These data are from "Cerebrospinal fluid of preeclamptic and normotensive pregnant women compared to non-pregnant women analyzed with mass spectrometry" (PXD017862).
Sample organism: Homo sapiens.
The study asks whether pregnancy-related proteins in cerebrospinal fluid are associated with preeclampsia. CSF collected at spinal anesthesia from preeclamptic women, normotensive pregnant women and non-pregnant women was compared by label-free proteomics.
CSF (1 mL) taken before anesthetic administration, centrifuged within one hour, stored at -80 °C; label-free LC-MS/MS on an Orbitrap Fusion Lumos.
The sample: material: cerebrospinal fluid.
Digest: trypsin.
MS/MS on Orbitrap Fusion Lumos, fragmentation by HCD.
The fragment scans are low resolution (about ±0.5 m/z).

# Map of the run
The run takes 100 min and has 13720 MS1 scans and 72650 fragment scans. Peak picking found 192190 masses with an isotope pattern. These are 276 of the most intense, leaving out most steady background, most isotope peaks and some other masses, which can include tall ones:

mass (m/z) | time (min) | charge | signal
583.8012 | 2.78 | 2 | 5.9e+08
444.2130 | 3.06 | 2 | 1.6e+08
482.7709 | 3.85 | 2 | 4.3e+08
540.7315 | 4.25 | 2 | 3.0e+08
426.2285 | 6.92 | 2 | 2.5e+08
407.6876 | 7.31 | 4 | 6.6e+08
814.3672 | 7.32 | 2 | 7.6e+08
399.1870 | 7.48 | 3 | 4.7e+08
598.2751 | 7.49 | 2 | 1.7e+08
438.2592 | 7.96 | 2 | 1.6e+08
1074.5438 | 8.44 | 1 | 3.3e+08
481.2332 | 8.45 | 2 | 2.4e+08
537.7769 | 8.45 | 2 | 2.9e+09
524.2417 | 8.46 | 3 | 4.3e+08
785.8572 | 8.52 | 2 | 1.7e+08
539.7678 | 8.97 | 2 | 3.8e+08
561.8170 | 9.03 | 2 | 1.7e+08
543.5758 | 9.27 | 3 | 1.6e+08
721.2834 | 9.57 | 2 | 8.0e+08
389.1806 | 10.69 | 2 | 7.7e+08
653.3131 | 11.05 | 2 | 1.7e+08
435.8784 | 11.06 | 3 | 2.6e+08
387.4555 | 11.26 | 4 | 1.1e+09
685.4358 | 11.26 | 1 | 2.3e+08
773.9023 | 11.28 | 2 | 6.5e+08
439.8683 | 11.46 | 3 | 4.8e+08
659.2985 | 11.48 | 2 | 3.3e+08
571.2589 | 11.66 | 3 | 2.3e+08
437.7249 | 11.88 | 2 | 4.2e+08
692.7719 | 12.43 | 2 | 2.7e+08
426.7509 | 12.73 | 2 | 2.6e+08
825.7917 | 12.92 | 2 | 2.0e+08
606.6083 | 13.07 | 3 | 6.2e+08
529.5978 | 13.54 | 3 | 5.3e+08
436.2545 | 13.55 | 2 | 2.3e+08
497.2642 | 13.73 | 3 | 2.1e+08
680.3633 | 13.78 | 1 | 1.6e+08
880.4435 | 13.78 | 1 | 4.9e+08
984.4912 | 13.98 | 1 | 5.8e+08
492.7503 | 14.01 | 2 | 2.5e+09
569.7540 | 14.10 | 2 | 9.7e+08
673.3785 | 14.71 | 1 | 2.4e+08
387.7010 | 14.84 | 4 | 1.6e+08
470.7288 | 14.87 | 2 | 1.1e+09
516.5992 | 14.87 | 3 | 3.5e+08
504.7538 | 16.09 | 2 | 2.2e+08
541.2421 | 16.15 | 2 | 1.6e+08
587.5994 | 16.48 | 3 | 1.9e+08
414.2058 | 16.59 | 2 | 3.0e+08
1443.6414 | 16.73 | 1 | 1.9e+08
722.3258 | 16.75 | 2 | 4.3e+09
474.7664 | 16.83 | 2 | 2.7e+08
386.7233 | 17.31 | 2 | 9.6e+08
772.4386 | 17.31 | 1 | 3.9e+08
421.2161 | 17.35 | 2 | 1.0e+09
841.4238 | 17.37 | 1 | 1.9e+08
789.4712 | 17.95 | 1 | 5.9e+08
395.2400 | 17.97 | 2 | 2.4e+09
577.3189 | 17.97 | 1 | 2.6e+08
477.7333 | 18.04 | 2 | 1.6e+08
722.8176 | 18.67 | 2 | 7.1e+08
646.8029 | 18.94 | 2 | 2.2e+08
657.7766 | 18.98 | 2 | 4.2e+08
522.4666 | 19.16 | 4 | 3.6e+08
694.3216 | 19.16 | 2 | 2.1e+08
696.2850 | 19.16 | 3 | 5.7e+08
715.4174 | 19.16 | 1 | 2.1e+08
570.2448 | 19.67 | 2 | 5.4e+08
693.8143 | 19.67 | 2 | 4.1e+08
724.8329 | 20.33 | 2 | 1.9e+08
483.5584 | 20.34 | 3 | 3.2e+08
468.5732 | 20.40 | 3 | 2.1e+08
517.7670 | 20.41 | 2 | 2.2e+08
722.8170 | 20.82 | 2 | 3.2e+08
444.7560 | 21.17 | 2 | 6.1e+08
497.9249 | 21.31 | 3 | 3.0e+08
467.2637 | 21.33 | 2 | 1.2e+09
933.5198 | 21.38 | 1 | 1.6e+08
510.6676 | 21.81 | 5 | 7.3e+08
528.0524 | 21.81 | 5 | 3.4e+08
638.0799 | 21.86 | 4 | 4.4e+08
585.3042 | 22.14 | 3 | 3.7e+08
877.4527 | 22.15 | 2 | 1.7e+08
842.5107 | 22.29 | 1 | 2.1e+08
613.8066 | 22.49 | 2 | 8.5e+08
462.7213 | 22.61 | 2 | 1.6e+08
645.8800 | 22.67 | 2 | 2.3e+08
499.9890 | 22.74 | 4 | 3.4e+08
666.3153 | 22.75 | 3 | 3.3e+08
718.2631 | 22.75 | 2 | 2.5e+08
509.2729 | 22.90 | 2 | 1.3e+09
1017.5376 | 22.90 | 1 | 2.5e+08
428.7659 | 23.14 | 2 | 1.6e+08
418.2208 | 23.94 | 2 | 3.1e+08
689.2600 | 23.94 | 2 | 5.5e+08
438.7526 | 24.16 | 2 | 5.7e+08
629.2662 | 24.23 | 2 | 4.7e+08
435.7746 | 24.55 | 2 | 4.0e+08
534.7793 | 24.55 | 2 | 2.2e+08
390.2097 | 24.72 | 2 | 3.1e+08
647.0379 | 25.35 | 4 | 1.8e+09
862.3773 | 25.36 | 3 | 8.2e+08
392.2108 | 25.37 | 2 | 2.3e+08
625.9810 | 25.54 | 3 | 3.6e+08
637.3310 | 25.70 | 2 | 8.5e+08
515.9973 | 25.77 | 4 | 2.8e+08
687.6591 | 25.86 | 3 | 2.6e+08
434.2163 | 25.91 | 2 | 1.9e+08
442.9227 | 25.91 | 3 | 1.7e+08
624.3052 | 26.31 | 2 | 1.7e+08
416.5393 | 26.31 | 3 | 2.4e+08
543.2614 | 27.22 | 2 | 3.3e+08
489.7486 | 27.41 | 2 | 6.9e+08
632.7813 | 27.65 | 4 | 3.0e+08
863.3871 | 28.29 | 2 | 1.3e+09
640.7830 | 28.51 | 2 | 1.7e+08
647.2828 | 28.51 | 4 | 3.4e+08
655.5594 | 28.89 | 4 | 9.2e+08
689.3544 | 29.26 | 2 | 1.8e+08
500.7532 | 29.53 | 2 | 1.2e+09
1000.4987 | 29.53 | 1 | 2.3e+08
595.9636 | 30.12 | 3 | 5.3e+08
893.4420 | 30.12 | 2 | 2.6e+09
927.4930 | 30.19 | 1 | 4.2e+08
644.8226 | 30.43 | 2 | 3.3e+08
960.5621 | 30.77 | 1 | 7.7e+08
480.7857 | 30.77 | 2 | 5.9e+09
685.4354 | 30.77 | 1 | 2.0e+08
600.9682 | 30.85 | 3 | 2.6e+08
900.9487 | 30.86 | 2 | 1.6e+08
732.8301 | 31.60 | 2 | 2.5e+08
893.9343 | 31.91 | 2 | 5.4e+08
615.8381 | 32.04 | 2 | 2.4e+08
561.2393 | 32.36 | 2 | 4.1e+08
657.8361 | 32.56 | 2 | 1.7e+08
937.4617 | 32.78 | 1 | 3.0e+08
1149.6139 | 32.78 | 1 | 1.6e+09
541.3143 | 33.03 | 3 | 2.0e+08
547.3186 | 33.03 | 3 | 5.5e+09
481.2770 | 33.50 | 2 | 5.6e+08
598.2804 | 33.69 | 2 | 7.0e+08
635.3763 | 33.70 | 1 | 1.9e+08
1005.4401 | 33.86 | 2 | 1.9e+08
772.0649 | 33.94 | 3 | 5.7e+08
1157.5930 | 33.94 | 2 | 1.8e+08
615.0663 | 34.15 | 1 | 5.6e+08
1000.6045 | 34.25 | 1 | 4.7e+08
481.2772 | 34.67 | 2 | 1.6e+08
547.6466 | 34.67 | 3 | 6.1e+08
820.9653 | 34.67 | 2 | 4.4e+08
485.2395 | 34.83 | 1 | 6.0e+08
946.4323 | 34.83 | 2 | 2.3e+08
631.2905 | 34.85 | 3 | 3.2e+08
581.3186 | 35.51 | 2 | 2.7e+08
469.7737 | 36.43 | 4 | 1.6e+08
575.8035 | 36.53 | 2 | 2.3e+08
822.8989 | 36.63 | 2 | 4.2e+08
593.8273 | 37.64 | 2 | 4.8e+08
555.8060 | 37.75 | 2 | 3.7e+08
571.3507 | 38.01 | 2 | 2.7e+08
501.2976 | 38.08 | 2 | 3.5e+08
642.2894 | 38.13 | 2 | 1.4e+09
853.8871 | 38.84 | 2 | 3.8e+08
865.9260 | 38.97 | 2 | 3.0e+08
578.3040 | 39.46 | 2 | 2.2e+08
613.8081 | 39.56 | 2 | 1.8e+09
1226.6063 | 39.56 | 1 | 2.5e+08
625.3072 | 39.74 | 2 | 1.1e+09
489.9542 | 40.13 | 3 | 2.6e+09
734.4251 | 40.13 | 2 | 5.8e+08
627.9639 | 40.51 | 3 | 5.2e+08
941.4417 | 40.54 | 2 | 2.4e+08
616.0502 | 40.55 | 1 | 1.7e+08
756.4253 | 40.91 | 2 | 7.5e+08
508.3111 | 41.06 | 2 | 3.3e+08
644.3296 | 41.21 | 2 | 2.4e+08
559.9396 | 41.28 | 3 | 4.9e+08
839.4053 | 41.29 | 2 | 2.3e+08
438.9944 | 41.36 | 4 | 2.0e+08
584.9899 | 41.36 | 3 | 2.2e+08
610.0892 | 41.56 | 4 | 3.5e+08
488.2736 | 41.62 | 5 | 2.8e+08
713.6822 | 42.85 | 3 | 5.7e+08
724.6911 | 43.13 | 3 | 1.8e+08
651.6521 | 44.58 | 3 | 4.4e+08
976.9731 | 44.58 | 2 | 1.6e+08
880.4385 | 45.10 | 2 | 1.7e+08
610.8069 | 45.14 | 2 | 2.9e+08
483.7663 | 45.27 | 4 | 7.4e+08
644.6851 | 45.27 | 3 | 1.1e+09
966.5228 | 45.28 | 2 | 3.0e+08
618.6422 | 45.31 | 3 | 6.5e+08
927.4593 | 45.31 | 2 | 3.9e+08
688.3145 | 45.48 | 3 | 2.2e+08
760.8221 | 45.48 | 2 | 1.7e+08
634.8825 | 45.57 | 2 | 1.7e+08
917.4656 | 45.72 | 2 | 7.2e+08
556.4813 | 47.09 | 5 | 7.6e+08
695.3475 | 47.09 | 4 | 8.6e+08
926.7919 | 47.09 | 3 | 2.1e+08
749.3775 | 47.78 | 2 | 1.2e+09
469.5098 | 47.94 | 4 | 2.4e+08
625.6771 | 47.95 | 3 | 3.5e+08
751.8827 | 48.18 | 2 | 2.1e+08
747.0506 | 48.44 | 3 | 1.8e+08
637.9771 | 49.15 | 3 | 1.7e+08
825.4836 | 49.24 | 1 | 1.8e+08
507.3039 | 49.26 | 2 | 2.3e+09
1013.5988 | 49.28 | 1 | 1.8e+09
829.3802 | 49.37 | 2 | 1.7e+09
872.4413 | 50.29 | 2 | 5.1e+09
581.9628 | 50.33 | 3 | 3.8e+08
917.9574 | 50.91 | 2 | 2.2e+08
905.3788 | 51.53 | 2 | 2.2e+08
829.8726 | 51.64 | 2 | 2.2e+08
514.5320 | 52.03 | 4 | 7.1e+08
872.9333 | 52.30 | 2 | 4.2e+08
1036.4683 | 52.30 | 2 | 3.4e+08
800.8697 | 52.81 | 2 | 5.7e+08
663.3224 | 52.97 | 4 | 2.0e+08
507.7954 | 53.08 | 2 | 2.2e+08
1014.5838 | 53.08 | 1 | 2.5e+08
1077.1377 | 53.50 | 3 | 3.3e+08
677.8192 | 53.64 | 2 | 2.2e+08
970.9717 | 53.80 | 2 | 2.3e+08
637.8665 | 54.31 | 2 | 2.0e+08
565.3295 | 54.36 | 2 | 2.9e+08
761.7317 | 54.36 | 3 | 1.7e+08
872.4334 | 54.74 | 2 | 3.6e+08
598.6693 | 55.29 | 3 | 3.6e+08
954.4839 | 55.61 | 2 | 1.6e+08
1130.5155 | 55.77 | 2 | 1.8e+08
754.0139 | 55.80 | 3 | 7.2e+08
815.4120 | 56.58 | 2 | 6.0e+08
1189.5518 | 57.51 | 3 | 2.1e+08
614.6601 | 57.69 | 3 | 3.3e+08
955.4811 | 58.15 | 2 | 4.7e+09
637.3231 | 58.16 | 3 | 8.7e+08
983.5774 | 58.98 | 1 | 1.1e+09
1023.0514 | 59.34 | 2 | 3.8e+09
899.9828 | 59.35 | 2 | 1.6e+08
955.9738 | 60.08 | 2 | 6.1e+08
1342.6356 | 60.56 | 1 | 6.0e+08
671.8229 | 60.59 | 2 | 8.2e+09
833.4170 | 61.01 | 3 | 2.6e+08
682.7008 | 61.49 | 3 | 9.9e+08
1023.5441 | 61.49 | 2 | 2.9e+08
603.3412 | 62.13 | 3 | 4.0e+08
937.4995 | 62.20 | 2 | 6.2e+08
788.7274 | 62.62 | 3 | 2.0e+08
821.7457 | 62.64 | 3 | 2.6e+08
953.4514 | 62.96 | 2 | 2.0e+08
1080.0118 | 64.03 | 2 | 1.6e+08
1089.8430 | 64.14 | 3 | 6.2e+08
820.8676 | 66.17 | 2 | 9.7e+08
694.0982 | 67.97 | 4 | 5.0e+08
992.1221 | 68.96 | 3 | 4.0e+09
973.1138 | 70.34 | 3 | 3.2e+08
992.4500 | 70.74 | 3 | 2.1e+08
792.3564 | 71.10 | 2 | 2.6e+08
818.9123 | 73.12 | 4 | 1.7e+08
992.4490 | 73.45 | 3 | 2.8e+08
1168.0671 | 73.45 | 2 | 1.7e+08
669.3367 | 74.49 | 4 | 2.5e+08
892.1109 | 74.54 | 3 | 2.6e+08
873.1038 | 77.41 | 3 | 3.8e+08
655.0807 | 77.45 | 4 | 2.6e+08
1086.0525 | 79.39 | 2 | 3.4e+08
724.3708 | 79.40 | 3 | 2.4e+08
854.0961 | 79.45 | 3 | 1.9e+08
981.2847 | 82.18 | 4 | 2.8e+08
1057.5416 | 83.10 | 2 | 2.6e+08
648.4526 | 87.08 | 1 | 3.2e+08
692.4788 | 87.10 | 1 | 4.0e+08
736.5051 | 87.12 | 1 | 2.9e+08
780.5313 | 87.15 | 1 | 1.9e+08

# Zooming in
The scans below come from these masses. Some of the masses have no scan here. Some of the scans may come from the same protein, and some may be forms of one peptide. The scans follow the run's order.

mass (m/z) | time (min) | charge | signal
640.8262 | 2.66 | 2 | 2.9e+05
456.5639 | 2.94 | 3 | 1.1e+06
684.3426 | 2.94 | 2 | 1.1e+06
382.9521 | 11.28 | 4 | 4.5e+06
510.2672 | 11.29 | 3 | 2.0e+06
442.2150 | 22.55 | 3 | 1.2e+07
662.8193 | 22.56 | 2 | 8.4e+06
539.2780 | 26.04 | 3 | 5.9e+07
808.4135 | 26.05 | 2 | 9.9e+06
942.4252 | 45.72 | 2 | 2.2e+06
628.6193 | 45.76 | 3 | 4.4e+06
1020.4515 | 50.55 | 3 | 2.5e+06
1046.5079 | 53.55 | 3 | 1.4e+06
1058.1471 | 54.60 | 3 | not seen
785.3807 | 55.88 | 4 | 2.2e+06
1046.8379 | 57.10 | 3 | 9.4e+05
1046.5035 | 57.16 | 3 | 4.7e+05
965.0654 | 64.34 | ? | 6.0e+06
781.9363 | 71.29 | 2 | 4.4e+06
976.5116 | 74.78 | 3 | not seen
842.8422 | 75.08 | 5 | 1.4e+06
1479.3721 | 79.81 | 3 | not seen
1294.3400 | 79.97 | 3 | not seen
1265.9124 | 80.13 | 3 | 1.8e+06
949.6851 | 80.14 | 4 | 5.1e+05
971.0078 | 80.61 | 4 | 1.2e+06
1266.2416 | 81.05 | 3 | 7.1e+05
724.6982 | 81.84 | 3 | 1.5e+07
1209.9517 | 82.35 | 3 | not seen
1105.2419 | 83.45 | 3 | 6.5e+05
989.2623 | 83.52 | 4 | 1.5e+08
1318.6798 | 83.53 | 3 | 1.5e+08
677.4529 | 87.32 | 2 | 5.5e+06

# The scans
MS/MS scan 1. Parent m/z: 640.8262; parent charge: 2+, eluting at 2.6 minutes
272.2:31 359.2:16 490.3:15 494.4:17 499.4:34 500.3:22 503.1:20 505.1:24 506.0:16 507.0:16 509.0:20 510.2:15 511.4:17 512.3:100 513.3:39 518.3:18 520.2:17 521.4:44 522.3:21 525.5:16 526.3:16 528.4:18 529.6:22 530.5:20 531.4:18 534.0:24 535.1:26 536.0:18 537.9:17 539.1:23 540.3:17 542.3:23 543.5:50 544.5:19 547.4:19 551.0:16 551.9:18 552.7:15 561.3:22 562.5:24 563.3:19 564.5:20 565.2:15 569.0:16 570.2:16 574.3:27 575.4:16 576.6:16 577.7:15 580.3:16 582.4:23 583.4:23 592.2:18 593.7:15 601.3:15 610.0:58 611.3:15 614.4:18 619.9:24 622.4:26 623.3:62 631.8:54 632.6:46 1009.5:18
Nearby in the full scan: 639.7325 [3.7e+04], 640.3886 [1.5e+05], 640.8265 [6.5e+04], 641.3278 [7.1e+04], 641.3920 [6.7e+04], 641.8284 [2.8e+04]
Interpretation: no confident match

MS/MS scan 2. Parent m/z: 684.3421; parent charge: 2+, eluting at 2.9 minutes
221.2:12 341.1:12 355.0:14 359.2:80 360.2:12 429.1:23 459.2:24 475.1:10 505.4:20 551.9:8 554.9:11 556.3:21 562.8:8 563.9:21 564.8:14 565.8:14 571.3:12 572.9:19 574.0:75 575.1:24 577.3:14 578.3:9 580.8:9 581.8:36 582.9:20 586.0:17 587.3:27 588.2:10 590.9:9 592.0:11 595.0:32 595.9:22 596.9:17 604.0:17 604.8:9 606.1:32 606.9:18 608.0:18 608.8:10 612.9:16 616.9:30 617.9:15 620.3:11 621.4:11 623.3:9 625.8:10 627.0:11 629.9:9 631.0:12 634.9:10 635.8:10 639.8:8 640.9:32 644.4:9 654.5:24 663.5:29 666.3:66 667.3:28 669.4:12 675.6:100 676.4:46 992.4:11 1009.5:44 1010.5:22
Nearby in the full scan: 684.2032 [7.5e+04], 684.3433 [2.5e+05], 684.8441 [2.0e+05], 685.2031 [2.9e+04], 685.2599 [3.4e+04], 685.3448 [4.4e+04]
Interpretation: SRDPQGRPDSPR - secure
Source protein: Metabotropic glycine receptor (GPR158, Q5T848)
Ion assignments: b3-H2O or y3-H2O (341.1), y3 or b3 (359.2), y9(2+) or b9(2+) (505.4), a5 (556.3), y10(2+) (562.8), y5 (571.3), b6-H2O (623.3), y11(2+) (640.9), precursor-H2O(2+) (675.6), b9-NH3 (992.4), y9 (1009.5), y9 iso1 (1010.5)

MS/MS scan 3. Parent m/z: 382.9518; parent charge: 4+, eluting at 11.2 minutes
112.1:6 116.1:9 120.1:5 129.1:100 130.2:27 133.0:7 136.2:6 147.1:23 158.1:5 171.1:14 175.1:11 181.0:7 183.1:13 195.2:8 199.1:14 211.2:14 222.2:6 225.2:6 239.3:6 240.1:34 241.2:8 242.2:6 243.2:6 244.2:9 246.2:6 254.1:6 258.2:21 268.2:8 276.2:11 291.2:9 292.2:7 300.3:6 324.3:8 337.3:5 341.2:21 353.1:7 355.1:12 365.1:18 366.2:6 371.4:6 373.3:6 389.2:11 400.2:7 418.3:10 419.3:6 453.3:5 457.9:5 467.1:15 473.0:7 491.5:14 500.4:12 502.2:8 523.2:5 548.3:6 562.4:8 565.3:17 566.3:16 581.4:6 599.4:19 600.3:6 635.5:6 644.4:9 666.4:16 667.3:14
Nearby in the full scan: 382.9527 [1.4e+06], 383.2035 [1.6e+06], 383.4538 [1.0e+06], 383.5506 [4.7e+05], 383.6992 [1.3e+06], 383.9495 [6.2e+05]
Interpretation: KEYTTAFGLEELK - probable
Source protein: Putative uncharacterized protein C8orf89 (C8orf89, P0DMQ9)
Ion assignments: immonium F (120.1), y1-H2O (129.1), immonium Y (136.2), y1 (147.1), y3(2+) (195.2), b3(2+) (211.2), b2-H2O (240.1), b2 (258.2), y3 (389.2), y7(2+) (418.3), b11(2+) (635.5)

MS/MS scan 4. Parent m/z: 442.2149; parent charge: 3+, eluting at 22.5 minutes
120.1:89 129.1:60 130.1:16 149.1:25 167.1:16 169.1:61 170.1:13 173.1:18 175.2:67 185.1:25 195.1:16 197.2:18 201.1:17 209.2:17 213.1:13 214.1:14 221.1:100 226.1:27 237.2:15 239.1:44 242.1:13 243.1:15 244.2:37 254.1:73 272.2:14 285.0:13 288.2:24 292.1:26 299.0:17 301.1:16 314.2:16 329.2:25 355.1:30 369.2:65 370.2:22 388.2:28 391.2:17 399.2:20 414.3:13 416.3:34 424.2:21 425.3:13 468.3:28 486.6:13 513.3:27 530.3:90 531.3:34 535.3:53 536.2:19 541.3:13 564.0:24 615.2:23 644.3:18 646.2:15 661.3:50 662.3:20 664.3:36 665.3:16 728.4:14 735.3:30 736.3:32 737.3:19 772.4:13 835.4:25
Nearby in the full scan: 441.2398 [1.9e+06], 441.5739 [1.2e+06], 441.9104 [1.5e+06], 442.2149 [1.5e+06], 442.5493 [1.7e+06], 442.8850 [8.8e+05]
Interpretation: KDSGFQ(deam)MNQLR - probable
Source protein: Serotransferrin (TF, P02787)
Ion assignments: immonium F (120.1), y1 (175.2), b2-H2O (226.1), b2 (244.2), y2 (288.2), b4 (388.2), y3-NH3 (399.2), y3 (416.3), y4-NH3 (513.3), y4 (530.3), y4 iso1 (531.3), b5 (535.3), b5 iso1 (536.2), y9(2+) (541.3), y5 (661.3), y5 iso1 (662.3), b6 (664.3), b6 iso1 (665.3)

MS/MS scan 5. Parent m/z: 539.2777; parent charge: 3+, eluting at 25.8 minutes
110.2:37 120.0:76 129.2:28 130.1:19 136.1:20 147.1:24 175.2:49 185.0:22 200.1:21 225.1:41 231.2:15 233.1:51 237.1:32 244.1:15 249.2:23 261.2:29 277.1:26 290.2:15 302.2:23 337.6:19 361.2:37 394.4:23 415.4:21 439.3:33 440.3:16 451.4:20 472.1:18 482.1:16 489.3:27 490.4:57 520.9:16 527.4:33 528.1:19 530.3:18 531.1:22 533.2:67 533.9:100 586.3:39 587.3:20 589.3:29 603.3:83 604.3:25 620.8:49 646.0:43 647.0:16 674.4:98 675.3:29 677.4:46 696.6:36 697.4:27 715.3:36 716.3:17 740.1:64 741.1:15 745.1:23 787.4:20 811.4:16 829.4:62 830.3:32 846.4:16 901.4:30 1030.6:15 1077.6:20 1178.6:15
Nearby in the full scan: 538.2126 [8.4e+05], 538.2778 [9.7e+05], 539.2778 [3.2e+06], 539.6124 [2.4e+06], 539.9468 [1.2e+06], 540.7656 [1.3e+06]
Interpretation: HSTIFENLANKADR - secure
Source protein: Serotransferrin (TF, P02787)
Ion assignments: immonium H (110.2), immonium F (120.0), y1 (175.2), b2 (225.1), y2 (290.2), y5(2+) (302.2), y6(2+) (337.6), y3 (361.2), y7(2+) (394.4), b7(2+) (415.4), b4 (439.3), y8(2+) (451.4), y4 (489.3), precursor-H2O(3+) (533.2), b5 (586.3), y10(2+) (589.3), y5 (603.3), y5 iso1 (604.3), y11(2+) (646.0), y6 (674.4), y6 iso1 (675.3), y12(2+) (696.6), b6-H2O (697.4), b6 (715.3), b6 iso1 (716.3), y13(2+) (740.1), y7 (787.4), b7-H2O (811.4), b7 (829.4), b7 iso1 (830.3), y8 (901.4), y9 (1030.6)

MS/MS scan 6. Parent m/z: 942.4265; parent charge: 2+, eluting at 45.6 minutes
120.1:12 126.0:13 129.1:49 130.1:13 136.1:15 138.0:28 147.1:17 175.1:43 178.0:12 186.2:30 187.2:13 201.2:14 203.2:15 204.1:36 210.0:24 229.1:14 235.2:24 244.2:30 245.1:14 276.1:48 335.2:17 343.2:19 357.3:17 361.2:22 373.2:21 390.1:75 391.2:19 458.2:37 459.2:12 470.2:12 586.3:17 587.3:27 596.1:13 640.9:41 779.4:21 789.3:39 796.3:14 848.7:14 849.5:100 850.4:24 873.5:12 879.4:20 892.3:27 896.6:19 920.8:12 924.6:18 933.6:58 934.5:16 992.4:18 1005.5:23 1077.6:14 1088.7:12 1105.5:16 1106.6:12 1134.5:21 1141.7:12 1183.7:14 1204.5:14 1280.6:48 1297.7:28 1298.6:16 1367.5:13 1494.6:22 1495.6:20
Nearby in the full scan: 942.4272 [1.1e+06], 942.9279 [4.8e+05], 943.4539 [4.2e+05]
Interpretation: ADRDQ(deam)YELLC(cam)LDN(deam)TR - probable
Source protein: Serotransferrin (TF, P02787)
Ion assignments: immonium Y (136.1), y1 (175.1), y2 (276.1), b3 (343.2), y3-H2O (373.2), y3 (391.2), b4 (458.2), b4 iso1 (459.2), b5 (587.3), y6 (779.4), y13(2+) (849.5), b7 (879.4), y7 (892.3), precursor-H2O(2+) (933.6), b8 (992.4), y8 (1005.5), b9 (1105.5), b9 iso1 (1106.6), y9 (1134.5), y10-NH3 (1280.6), y10 (1297.7), y10 iso1 (1298.6)

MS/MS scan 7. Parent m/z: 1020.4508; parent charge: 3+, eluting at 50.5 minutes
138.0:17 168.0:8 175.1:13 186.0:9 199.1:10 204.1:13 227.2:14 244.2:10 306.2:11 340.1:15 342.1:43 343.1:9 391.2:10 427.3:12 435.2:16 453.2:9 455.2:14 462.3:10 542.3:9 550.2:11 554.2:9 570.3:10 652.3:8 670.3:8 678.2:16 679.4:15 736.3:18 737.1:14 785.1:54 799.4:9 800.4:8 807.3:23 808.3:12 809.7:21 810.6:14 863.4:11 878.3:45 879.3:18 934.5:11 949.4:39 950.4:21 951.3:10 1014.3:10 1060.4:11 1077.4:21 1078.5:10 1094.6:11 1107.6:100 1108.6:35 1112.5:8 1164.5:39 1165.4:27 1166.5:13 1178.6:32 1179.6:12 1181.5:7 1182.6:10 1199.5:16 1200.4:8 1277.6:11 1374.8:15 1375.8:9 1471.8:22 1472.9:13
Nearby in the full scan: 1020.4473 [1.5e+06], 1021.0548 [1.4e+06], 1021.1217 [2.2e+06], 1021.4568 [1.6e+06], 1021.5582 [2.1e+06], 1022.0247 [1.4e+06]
Interpretation: LSEPNQTENDALEPEDLSQAAEQDEMR - secure
Source protein: Somatostatin (SST, P61278)
Ion assignments: y1 (175.1), y2 (306.2), b4 (427.3), y3 (435.2), y4 (550.2), b6-NH3 (652.3), y5 (678.2), y6 (807.3), y6 iso1 (808.3), y14(2+) (809.7), y7 (878.3), y7 iso1 (879.3), y8 (949.4), y8 iso1 (950.4), y9-NH3 (1060.4), y9 (1077.4), y9 iso1 (1078.5), y10 (1164.5), y10 iso1 (1165.4), b11-H2O (1181.5), b22-H2O(2+) or b11-NH3 (1182.6), b11 (1199.5), b11 iso1 (1200.4), y11 (1277.6)

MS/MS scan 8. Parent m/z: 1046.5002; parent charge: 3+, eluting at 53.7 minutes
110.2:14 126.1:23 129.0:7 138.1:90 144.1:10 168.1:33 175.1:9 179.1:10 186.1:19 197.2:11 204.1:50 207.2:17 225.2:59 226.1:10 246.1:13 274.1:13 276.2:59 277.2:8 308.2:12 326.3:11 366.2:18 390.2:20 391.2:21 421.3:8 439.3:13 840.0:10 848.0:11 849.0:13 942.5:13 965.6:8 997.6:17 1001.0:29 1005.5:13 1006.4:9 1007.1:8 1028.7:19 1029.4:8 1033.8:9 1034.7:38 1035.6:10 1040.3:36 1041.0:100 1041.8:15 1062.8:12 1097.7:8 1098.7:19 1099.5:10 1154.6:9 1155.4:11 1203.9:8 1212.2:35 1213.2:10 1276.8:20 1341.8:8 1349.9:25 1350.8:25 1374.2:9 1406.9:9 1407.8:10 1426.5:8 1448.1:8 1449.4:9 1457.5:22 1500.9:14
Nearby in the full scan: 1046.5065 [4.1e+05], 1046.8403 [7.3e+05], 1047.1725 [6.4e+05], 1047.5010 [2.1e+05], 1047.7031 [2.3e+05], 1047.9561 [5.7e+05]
Compared with scan 6, this peptide measures about 1253.64 Da heavier. The peaks in common include that scan's y1, y2, y3, y8 and y13(2+).
Interpretation: HSTIFENLANKADRDQYELLC(cam)LDN(deam)TR - secure
Source protein: Serotransferrin (TF, P02787)
Ion assignments: y1 (175.1), a2 (197.2), b2-H2O (207.2), b2 (225.2), y2 (276.2), b3-H2O (308.2), b3 (326.3), y6(2+) (390.2), y3 (391.2), b4-H2O (421.3), b4 (439.3), y13-H2O(2+) (840.0), b15-H2O(2+) (848.0), y13(2+) (849.0), b8 (942.5), y25(3+) (1001.0), y8 (1005.5), y8 iso1 (1006.4), precursor-H2O(3+) (1040.3), y17(2+) (1062.8), y18(2+) (1098.7), y19(2+) (1155.4), y20(2+) (1212.2), y21(2+) (1276.8), b23(2+) (1374.2), y23(2+) (1406.9), y24(2+) (1457.5), y25(2+) (1500.9)

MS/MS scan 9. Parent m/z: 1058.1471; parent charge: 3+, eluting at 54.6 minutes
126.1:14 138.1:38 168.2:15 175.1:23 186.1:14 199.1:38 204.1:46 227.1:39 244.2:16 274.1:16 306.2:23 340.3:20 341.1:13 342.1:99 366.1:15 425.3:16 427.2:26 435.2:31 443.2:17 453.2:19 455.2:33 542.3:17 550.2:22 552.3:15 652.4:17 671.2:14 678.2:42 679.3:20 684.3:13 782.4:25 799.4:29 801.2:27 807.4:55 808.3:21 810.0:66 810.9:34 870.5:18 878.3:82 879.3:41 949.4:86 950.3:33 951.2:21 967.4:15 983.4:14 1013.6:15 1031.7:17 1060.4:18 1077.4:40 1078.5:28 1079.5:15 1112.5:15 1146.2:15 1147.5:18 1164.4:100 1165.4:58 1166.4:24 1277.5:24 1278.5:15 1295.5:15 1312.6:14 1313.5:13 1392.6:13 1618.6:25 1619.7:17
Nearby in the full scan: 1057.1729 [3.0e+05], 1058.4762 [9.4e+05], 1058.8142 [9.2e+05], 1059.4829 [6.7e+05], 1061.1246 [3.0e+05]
Against scan 7, the neutral mass is about 113.09 Da heavier. Shared peaks include that scan's y5, y6, y7, y8, y9, y10, y11 and y14(2+). Moved by the same mass: that scan's b11 to 1312.6 (b12 here).
Interpretation: LLSEPNQTENDALEPEDLSQAAEQDEMR - secure
Source protein: Somatostatin (SST, P61278)
Ion assignments: y1 (175.1), a2 (199.1), b2 (227.1), y2 (306.2), b4-H2O (425.3), y3 (435.2), b4 (443.2), y4 (550.2), y5 (678.2), y5 iso1 (679.3), b7 (782.4), y6 (807.4), y6 iso1 (808.3), y14(2+) (810.0), y7 (878.3), y7 iso1 (879.3), y8 (949.4), y8 iso1 (950.3), y9-NH3 (1060.4), y9 (1077.4), y9 iso1 (1078.5), b20(2+) (1112.5), y10-NH3 (1147.5), y10 (1164.4), y10 iso1 (1165.4), y11 (1277.5), y11 iso1 (1278.5), b12-NH3 (1295.5), b12 (1312.6), b12 iso1 (1313.5), y12 (1392.6), y14 (1618.6), y14 iso1 (1619.7)

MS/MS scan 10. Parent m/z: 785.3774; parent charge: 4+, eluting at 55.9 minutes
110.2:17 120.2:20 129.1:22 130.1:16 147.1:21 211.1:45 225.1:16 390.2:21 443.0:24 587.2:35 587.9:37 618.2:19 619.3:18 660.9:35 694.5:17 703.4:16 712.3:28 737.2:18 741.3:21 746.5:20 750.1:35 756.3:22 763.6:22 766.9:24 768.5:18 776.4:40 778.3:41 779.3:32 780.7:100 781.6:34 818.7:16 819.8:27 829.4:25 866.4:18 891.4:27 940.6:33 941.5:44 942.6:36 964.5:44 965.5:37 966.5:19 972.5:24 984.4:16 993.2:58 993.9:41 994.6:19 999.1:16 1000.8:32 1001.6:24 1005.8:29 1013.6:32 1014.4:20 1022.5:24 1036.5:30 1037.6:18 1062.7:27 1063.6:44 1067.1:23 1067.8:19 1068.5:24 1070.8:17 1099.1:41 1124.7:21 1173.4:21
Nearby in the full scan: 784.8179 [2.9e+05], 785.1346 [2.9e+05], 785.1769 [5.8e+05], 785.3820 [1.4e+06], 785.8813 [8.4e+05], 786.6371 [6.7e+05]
Relative to scan 5, this peptide measures about 1522.67 Da heavier. The peaks in common include that scan's b2 and b7. Moved by the same mass, divided by the ion's charge: that scan's y5(2+) to 1063.6 (y17(2+) here), y6(2+) to 1099.1 (y18(2+) here).
Interpretation: HSTIFENLAN(deam)KADRDQ(deam)YELLC(cam)LDNTR - probable; else HSTIFENLAN(deam)KADRDQYELLC(cam)LDNTR selected as M+1 - outside chance
A deamidated peptide is hard to tell from a heavier isotope of the unmodified one.
Source protein: Serotransferrin (TF, P02787)
Ion assignments (best match): immonium H (110.2), immonium F (120.2), b2 (225.1), y3 (390.2), y5 (618.2), b19(3+) (750.1), y6 (778.3), b7 (829.4), y7 (891.4), y24(3+) (972.5), b17-H2O(2+) (994.6), y16(2+) (1005.8), b9 (1013.6), b9 iso1 (1014.4), y17(2+) (1063.6), y18(2+) (1099.1), b19(2+) (1124.7)

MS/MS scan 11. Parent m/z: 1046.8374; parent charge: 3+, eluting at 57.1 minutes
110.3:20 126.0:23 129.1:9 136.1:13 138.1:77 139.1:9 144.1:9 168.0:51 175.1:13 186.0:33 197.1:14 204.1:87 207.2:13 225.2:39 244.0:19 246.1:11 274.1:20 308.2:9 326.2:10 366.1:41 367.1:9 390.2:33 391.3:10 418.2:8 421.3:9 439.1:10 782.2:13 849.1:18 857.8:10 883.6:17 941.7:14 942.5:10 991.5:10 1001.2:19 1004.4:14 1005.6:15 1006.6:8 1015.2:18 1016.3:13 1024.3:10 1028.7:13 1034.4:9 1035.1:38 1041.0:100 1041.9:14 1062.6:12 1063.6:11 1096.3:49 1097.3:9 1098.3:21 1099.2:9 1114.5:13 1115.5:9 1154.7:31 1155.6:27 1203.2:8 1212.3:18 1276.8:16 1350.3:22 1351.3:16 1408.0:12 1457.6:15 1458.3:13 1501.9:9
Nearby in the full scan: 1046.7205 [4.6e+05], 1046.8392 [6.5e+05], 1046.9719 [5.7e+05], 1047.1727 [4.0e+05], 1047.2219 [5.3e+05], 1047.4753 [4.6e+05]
Interpretation: HSTIFENLANKADRDQ(deam)YELLC(cam)LDNTR selected as M+1 - uncertain; else HSTIFEN(deam)LANKADRDQYELLC(cam)LDNTR selected as M+1 - outside chance
Source protein: Serotransferrin (TF, P02787)
Ion assignments (best match): immonium Y (136.1), y1 (175.1), a2 (197.1), b2-H2O (207.2), b2 (225.2), b3-H2O (308.2), b3 (326.2), y3 (390.2), y3 iso1 (391.3), b4-H2O (421.3), b4 (439.1), y13(2+) (849.1), y25(3+) (1001.2), y8 (1004.4), y19(2+) (1154.7), y20-H2O(2+) (1203.2), y20(2+) (1212.3), y21(2+) (1276.8), y22(2+) (1350.3), y24(2+) (1457.6)

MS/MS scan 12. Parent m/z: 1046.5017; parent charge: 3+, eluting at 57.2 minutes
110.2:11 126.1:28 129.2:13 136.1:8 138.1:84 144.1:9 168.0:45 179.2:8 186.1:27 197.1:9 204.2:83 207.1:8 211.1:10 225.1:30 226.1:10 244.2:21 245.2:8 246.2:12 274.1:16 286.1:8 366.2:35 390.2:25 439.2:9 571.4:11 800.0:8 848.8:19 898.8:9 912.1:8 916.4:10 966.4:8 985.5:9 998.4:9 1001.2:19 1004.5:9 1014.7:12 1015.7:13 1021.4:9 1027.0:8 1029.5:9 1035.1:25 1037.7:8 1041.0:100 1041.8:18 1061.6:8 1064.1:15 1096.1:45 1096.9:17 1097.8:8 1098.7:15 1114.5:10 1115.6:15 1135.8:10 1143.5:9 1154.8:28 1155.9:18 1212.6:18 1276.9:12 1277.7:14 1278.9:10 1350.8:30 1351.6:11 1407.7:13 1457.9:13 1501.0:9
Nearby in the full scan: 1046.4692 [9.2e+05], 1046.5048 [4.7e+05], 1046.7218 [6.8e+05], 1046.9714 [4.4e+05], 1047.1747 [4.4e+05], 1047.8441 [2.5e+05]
Interpretation: HSTIFEN(deam)LANKADRDQYELLC(cam)LDNTR - outside chance; else HSTIFENLANKADRDQ(deam)YELLC(cam)LDNTR - outside chance; else HSTIFENLAN(deam)KADRDQYELLC(cam)LDNTR - outside chance
The peaks do not settle the modification site.
Source protein: Serotransferrin (TF, P02787), if the peptide is right
Ion assignments (best match): immonium H (110.2), immonium Y (136.1), a2 (197.1), b2-H2O (207.1), b2 (225.1), y3 (390.2), b4 (439.2), b14(2+) (800.0), y25(3+) (1001.2), y8 (1004.5), y19(2+) (1154.8), y21(2+) (1276.9), y11-NH3 (1407.7), y25(2+) (1501.0)

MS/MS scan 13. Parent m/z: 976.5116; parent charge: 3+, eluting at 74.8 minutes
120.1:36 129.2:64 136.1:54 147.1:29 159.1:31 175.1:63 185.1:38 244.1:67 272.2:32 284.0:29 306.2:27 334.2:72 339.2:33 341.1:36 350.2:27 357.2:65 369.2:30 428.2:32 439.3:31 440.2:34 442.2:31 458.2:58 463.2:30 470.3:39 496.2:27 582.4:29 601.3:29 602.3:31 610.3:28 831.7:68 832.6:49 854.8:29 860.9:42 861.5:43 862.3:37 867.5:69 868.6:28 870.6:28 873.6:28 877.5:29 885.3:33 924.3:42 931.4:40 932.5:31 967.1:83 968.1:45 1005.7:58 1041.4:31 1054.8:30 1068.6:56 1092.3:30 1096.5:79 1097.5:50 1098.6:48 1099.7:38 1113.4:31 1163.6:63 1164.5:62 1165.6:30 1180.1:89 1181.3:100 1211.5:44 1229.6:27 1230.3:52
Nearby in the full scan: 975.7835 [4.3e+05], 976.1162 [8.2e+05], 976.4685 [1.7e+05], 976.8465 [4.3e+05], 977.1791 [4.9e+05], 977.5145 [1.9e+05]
Interpretation: LDAGLVYDAYLAPNNLKPVVAEFYGSK - secure
Source protein: Serotransferrin (TF, P02787)
Ion assignments: immonium F (120.1), y1-H2O (129.2), immonium Y (136.1), y1 (147.1), a3 (272.2), b4 (357.2), b5 (470.3), y5 (601.3), y16(2+) (867.5), y17(2+) (924.3), y18(2+) (1005.7), y19(2+) (1041.4), y10 (1096.5), y10 iso1 (1097.5), y21(2+) (1180.1), y22(2+) (1229.6)

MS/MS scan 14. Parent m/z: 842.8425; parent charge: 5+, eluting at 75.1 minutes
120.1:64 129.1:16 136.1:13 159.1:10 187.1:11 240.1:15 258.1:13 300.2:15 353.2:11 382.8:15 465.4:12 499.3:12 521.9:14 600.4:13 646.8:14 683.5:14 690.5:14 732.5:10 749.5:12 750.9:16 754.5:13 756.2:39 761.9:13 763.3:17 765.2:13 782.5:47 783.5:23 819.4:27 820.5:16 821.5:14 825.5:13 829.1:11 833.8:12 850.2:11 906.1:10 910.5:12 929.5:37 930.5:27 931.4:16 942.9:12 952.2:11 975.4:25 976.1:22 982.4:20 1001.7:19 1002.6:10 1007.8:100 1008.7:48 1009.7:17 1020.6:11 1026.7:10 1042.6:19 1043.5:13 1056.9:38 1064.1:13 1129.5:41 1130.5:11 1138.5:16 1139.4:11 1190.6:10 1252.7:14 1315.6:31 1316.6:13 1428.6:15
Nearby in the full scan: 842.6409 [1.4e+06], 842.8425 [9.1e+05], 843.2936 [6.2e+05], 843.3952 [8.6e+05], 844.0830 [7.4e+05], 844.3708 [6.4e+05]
Interpretation: RTVAAPSVFIFPPSDEQLKSGTASVVC(cam)LLNN(deam)FYPREAK - uncertain; else RTVAAPSVFIFPPSDEQLKSGTASVVC(cam)LLN(deam)NFYPREAK - outside chance; else RTVAAPSVFIFPPSDEQLKSGTASVVC(cam)LLNNFYPREAK selected as M+1 - outside chance
Source protein: Immunoglobulin kappa constant (IGKC, P01834)
Ion assignments (best match): immonium F (120.1), a1 or y1-H2O (129.1), immonium Y (136.1), b2-H2O (240.1), b2 (258.1), b9(2+) (465.4), b5 (499.3), b10(2+) (521.9), y5 (600.4), b7 or y11(2+) (683.5), y6 (763.3), b8 (782.5), b8 iso1 (783.5), y15(2+) (906.1), y7 (910.5), b9 (929.5), b9 iso1 (930.5), y27(3+) (1007.8), y18(2+) (1020.6), b10 or b19(2+) (1042.6), y28(3+) (1056.9), y19(2+) (1064.1), y10 (1252.7)

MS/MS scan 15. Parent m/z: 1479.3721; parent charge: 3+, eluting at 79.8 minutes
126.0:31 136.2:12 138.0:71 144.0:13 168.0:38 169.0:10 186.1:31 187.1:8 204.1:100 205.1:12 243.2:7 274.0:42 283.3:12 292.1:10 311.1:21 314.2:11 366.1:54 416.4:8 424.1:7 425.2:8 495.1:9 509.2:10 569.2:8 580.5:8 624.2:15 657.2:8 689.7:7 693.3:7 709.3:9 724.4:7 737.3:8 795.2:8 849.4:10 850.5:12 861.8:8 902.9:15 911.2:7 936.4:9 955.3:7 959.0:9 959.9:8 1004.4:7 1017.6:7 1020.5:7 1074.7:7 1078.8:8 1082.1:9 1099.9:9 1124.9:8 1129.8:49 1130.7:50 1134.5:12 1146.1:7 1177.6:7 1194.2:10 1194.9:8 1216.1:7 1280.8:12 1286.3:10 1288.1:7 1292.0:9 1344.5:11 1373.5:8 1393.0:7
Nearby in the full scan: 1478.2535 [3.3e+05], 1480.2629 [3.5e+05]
Interpretation: YFLAELLSEPNQTENDALEPEDLSQAAEQDEMRLELQR selected as M+1 - probable
Source protein: Somatostatin (SST, P61278)
Ion assignments: immonium Y (136.2), b2 (311.1), y3 (416.4), b3 (424.1), b4 (495.1), b5 (624.2), a6 (709.3), b6 (737.3), b7 (850.5), y16(2+) (959.0), y8 (1074.7), y19(2+) (1129.8), y20(2+) (1194.2), y22(2+) (1286.3)

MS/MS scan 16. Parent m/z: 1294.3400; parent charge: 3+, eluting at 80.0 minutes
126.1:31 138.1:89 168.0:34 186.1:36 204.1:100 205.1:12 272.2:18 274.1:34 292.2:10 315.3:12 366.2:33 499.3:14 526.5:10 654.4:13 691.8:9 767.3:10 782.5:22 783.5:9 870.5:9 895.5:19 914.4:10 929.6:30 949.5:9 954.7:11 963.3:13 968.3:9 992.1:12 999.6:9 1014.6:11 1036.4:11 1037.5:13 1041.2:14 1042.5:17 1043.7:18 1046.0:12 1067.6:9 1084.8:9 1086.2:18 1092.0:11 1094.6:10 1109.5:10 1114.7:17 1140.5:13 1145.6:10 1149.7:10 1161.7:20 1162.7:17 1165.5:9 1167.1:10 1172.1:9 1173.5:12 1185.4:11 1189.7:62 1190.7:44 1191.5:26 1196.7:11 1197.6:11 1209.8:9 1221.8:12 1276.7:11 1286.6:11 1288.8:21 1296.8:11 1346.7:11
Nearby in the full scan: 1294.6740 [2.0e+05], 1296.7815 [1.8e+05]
Interpretation: RTVAAPSVFIFPPSDEQLKSGTASVVC(cam)LLNNFYPR - probable
Source protein: Immunoglobulin kappa constant (IGKC, P01834)
Ion assignments: y2 (272.2), b5 (499.3), b8 (782.5), b8 iso1 (783.5), b9 (929.6), b27(3+) (949.5), a10 (1014.6), y8 (1036.4), b10 or b19(2+) (1042.5), b20(2+) (1086.2), b21(2+) (1114.7), a11 (1161.7), b11 (1189.7), b11 iso1 (1190.7), y9 (1196.7), b12 (1286.6), y24(2+) (1346.7)

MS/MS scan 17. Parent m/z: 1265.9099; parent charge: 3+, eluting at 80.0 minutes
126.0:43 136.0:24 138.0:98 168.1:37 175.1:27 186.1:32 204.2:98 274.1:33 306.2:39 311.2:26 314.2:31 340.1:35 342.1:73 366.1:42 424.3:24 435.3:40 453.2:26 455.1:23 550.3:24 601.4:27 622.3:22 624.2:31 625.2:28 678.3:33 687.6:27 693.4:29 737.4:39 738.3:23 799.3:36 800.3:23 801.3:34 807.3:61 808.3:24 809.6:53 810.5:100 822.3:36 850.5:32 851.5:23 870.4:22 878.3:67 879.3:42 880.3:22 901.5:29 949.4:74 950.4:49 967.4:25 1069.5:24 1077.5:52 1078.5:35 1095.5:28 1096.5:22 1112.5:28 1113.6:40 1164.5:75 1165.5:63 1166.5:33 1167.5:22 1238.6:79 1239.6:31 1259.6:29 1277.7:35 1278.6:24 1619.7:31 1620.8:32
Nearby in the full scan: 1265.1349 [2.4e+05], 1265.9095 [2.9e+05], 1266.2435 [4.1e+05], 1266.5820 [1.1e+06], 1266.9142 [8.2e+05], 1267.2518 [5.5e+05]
Against scan 9, the neutral mass is about 623.29 Da heavier. The peaks in common include that scan's y3, y4, y5, y6, y7, y8, y9 and y10. Shifted by that mass: scan 9's b2 to 850.5 (b7 here).
Interpretation: YFLAELLSEPNQTENDALEPEDLSQAAEQDEMR - secure
Source protein: Somatostatin (SST, P61278)
Ion assignments: immonium Y (136.0), y1 (175.1), y2 (306.2), b2 (311.2), b3 (424.3), y3 (435.3), y4 (550.3), b5 (624.2), y5 (678.3), b6 (737.4), b6 iso1 (738.3), y6 (807.3), y6 iso1 (808.3), b7 (850.5), y7 (878.3), y7 iso1 (879.3), y8 (949.4), y8 iso1 (950.4), y9 (1077.5), y9 iso1 (1078.5), y10 (1164.5), y10 iso1 (1165.5), y11-H2O or b11-H2O (1259.6), b11 or y11 (1277.7)

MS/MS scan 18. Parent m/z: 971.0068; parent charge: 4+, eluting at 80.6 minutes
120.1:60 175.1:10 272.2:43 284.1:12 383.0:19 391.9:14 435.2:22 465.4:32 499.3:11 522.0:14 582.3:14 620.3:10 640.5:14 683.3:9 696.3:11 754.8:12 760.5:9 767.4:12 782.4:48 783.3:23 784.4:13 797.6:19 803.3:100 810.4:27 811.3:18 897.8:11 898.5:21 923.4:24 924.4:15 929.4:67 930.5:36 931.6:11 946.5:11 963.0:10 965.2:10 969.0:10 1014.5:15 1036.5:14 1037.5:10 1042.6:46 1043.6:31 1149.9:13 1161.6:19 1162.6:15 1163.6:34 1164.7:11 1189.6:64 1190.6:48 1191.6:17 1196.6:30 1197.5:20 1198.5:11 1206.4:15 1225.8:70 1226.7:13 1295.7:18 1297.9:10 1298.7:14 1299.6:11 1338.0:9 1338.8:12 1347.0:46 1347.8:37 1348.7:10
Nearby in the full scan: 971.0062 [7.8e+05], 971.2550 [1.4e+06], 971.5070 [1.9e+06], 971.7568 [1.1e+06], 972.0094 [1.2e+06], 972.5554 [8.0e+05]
The same neutral mass as scan 16, in a different charge state. Recurring here: that scan's b5, b8, b9, b11, y2, y8, y9 and y24(2+).
Interpretation: RTVAAPSVFIFPPSDEQLKSGTASVVC(cam)LLNNFYPR - secure
Source protein: Immunoglobulin kappa constant (IGKC, P01834)
Ion assignments: immonium F (120.1), y1 (175.1), y2 (272.2), b8(2+) (391.9), y3 (435.2), b9(2+) (465.4), b5 (499.3), b10(2+) (522.0), y4 (582.3), b7 (683.3), y5 (696.3), b8 (782.4), b8 iso1 (783.3), y6 (810.4), y6 iso1 (811.3), y7 (923.4), y7 iso1 (924.4), b9 (929.4), b9 iso1 (930.5), y8 (1036.5), y8 iso1 (1037.5), b10 or b19(2+) (1042.6), b32(3+) (1149.9), b11 (1189.6), b11 iso1 (1190.6), y9 (1196.6), y9 iso1 (1197.5), y21(2+) (1206.4), y10 (1295.7), y24(2+) (1347.0)

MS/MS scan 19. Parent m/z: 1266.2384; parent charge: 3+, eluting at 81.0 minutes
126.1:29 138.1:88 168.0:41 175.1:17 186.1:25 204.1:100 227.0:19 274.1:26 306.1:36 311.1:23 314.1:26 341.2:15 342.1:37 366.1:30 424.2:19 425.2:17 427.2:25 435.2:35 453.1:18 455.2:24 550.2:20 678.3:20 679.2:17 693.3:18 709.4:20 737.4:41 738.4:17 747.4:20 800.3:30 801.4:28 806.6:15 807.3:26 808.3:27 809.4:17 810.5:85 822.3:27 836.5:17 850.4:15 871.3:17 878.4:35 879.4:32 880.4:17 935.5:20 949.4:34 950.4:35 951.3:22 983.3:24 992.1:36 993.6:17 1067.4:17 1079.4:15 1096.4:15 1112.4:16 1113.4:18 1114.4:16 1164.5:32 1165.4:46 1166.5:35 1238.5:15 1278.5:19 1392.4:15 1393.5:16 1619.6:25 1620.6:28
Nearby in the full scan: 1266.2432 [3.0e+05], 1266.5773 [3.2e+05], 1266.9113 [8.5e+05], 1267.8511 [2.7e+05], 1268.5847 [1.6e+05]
Compared with scan 17, the neutral mass is about 0.99 Da heavier. The peaks in common include that scan's b2, b3, b6, b7, y1, y2, y3 and y4.
Interpretation: YFLAELLSEPNQTENDALEPEDLSQAAEQ(deam)DEMR - favoured; else YFLAELLSEPNQTENDALEPEDLSQ(deam)AAEQDEMR - outside chance
The peaks do not settle the modification site.
Source protein: Somatostatin (SST, P61278)
Ion assignments (best match): y1 (175.1), y2 (306.1), b2 (311.1), b3 (424.2), y3 (435.2), y4 (550.2), y5 (679.2), a6 (709.4), b6 (737.4), b6 iso1 (738.4), y6 (808.3), y6 iso1 (809.4), y14(2+) (810.5), b7 (850.4), y7 (879.4), y7 iso1 (880.4), y8 (950.4), y8 iso1 (951.3), y10 (1165.4), y10 iso1 (1166.5), y11 (1278.5), y12 (1393.5), y14 (1619.6), y14 iso1 (1620.6)

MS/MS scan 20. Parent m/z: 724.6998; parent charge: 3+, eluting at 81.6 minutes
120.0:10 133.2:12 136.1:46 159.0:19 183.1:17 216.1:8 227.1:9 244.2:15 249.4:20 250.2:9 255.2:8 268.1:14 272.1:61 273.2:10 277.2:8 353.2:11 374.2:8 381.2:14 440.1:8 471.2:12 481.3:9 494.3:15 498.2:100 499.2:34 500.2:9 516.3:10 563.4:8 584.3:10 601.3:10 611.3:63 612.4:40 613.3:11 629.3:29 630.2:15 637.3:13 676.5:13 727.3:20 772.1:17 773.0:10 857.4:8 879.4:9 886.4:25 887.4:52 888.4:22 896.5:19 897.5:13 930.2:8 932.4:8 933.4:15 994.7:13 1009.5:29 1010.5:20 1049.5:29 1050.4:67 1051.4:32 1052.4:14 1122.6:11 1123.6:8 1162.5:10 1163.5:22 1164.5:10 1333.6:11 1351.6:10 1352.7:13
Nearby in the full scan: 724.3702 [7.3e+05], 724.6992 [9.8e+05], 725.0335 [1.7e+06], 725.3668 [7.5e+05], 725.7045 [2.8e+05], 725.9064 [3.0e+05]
Interpretation: SAGWN(deam)IPIGLLYC(cam)DLPEPR - favoured
Source protein: Serotransferrin (TF, P02787), if the peptide is right
Ion assignments: immonium Y (136.1), b3 (216.1), y2-NH3 (255.2), y2 (272.1), a4 (374.2), b9-H2O(2+) (440.1), y4-NH3 (481.3), y4 (498.2), y4 iso1 (499.2), y5 (611.3), y10-H2O(2+) (629.3), b7 (727.3), y13(2+) (772.1), b9-H2O (879.4), y7 (886.4), y8 (1049.5), y9 (1162.5)

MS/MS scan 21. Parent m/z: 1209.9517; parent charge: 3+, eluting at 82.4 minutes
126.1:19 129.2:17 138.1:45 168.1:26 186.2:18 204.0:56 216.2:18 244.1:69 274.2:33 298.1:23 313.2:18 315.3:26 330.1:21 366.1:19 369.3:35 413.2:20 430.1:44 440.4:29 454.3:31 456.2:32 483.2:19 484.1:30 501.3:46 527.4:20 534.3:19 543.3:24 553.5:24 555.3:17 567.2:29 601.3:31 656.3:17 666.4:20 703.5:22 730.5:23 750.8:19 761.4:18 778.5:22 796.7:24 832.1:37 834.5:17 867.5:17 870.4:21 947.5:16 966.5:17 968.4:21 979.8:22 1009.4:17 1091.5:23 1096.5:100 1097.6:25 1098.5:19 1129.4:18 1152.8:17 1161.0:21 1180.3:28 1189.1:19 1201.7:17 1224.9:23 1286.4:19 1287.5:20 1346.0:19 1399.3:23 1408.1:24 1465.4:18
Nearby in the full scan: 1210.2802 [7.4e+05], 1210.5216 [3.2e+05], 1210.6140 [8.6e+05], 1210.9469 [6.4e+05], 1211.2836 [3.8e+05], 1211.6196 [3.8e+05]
Compared with scan 13, the neutral mass is about 700.32 Da heavier. Shared peaks include scan 13's y5, y10, y16(2+) and y21(2+).
Interpretation: NEADAVTLDAGLVYDAYLAPNNLKPVVAEFYGSK - probable
Source protein: Serotransferrin (TF, P02787)
Ion assignments: y1-H2O (129.2), a2 or y2-H2O (216.2), b2 (244.1), y3-NH3 (274.2), b3-NH3 (298.1), b3 (315.3), b4-NH3 (413.2), b4 (430.1), y4 (454.3), b5-H2O (483.2), b5-NH3 (484.1), b5 (501.3), y5 (601.3), y6 (730.5), y15(2+) (832.1), y16(2+) (867.5), y10 (1096.5), y10 iso1 (1097.6), y21(2+) (1180.3), y11 (1224.9), y23(2+) (1286.4), y26(2+) (1408.1)

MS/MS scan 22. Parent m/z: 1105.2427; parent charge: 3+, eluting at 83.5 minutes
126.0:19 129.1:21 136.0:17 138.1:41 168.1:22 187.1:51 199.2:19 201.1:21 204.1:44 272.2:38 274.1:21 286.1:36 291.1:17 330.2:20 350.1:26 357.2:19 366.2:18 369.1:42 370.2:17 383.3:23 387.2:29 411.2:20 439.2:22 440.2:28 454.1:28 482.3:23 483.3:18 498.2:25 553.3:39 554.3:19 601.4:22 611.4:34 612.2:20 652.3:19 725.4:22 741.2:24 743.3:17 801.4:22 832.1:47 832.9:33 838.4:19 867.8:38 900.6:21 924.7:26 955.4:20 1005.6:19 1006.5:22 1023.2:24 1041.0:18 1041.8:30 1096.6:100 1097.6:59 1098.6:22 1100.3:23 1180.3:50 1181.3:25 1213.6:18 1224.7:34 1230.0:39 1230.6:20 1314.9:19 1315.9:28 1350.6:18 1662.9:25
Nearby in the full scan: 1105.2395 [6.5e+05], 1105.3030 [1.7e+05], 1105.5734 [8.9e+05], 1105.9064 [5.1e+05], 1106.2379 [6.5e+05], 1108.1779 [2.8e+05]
Compared with scan 21, this peptide measures about 314.13 Da lighter. Recurring here: that scan's y4, y5, y10, y11, y15(2+), y16(2+) and y21(2+). Shifted by that mass: that scan's b5 to 187.1 (b2 here).
Interpretation: DAVTLDAGLVYDAYLAPNNLKPVVAEFYGSK - secure
Source protein: Serotransferrin (TF, P02787)
Ion assignments: y1-H2O (129.1), immonium Y (136.0), b2 (187.1), y3-NH3 (274.1), b3 (286.1), y3 (291.1), b4-H2O (369.1), b4 (387.2), y4 (454.1), b5-H2O (482.3), y5 (601.4), b8-H2O (725.4), b8 (743.3), y7 (801.4), y15(2+) (832.1), b9-H2O (838.4), y16(2+) (867.8), y8 or y25(3+) (900.6), b10 (955.4), y18(2+) (1005.6), y19(2+) (1041.0), y10 (1096.6), y10 iso1 (1097.6), y21(2+) (1180.3), y11 (1224.7), y22(2+) (1230.0), y24(2+) (1314.9), y25(2+) (1350.6), y15 (1662.9)

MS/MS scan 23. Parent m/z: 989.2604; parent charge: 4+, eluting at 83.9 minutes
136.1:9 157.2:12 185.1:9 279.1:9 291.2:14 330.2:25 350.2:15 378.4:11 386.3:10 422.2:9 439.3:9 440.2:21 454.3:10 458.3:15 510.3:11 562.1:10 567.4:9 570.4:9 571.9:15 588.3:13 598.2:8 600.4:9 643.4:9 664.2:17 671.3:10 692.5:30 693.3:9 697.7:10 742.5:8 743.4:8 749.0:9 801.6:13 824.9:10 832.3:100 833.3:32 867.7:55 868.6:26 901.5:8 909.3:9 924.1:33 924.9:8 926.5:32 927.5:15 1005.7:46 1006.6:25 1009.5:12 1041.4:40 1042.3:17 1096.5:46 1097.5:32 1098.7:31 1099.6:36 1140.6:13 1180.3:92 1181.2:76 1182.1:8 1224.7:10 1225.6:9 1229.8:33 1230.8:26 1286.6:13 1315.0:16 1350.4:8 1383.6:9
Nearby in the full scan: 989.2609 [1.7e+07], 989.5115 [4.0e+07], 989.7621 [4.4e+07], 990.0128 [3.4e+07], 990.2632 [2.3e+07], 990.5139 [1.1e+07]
Against scan 21, the neutral mass is about 326.18 Da heavier. The peaks in common include scan 21's y4, y10, y11, y15(2+), y16(2+), y21(2+) and y23(2+). Shifted by that mass: scan 21's b2 to 570.4 (b6 here).
Interpretation: AIAANEADAVTLDAGLVYDAYLAPNNLKPVVAEFYGSK - secure
Source protein: Serotransferrin (TF, P02787)
Ion assignments: immonium Y (136.1), a2 (157.2), b2 (185.1), y3 (291.2), y4 (454.3), b6 (570.4), b15(2+) (692.5), y7 (801.6), y15(2+) (832.3), y16(2+) (867.7), b10-NH3 (909.3), y17(2+) (924.1), b10 (926.5), b10 iso1 (927.5), y18(2+) (1005.7), b11-H2O (1009.5), y19(2+) (1041.4), y10 (1096.5), y10 iso1 (1097.5), b12 (1140.6), y21(2+) (1180.3), y11 (1224.7), y11 iso1 (1225.6), y22(2+) (1229.8), y23(2+) (1286.6), y24(2+) (1315.0), y25(2+) (1350.4), b15 (1383.6)

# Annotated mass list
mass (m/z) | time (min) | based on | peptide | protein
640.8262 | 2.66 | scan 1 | unknown | -
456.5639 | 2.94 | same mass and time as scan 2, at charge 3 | SRDPQGRPDSPR | GPR158
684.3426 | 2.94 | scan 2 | SRDPQGRPDSPR | GPR158
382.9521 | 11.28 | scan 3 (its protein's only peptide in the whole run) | KEYTTAFGLEELK | C8orf89 (rests on one peptide)
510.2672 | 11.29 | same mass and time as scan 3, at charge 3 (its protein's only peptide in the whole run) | KEYTTAFGLEELK | C8orf89 (rests on one peptide)
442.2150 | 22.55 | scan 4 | KDSGFQ(deam)MNQLR | TF
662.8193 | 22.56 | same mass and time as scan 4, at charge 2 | KDSGFQ(deam)MNQLR | TF
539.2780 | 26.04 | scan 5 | HSTIFENLANKADR | TF
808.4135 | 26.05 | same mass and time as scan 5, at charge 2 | HSTIFENLANKADR | TF
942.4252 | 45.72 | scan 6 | ADRDQ(deam)YELLC(cam)LDN(deam)TR | TF
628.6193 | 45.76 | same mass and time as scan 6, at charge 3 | ADRDQ(deam)YELLC(cam)LDN(deam)TR | TF
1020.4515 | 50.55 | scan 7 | LSEPNQTENDALEPEDLSQAAEQDEMR | SST
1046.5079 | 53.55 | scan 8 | HSTIFENLANKADRDQYELLC(cam)LDN(deam)TR | TF
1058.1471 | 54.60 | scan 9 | LLSEPNQTENDALEPEDLSQAAEQDEMR | SST
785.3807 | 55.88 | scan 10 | HSTIFENLAN(deam)KADRDQ(deam)YELLC(cam)LDNTR | TF
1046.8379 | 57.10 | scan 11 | HSTIFENLANKADRDQ(deam)YELLC(cam)LDNTR selected as M+1 (uncertain) | TF
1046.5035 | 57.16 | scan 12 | HSTIFEN(deam)LANKADRDQYELLC(cam)LDNTR (only a guess) | TF, if the peptide is right
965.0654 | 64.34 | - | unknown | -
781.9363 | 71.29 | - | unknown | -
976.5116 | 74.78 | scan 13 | LDAGLVYDAYLAPNNLKPVVAEFYGSK | TF
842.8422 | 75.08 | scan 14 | RTVAAPSVFIFPPSDEQLKSGTASVVC(cam)LLNN(deam)FYPREAK (modification uncertain) | IGKC
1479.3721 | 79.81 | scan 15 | YFLAELLSEPNQTENDALEPEDLSQAAEQDEMRLELQR selected as M+1 | SST
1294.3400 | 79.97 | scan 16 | RTVAAPSVFIFPPSDEQLKSGTASVVC(cam)LLNNFYPR | IGKC
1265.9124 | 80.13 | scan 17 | YFLAELLSEPNQTENDALEPEDLSQAAEQDEMR | SST
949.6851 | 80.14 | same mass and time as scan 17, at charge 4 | YFLAELLSEPNQTENDALEPEDLSQAAEQDEMR | SST
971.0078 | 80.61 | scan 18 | RTVAAPSVFIFPPSDEQLKSGTASVVC(cam)LLNNFYPR | IGKC
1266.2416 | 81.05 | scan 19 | YFLAELLSEPNQTENDALEPEDLSQAAEQ(deam)DEMR (site uncertain) | SST
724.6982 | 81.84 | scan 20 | SAGWN(deam)IPIGLLYC(cam)DLPEPR (uncertain) | TF, if the peptide is right
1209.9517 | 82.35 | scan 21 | NEADAVTLDAGLVYDAYLAPNNLKPVVAEFYGSK | TF
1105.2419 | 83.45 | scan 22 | DAVTLDAGLVYDAYLAPNNLKPVVAEFYGSK | TF
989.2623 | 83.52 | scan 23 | AIAANEADAVTLDAGLVYDAYLAPNNLKPVVAEFYGSK | TF
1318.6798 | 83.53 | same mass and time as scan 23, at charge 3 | AIAANEADAVTLDAGLVYDAYLAPNNLKPVVAEFYGSK | TF
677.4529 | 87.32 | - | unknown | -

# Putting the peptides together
- Scans 4, 5, 6, 8, 10, 11, 13, 21, 22 and 23: 8 peptides of Serotransferrin (TF, P02787). These scans cover residues 70-107, 122-132 and 226-251 of its 698 residues. Scans 12 and 20 may belong here too.
- Scans 7, 9, 15, 17 and 19: 4 peptides of Somatostatin (SST, P61278). These scans cover residues 51-88 of its 116 residues.
- Scans 14, 16 and 18: 2 peptides of Immunoglobulin kappa constant (IGKC, P01834). These scans cover residues 1-38 of its 107 residues.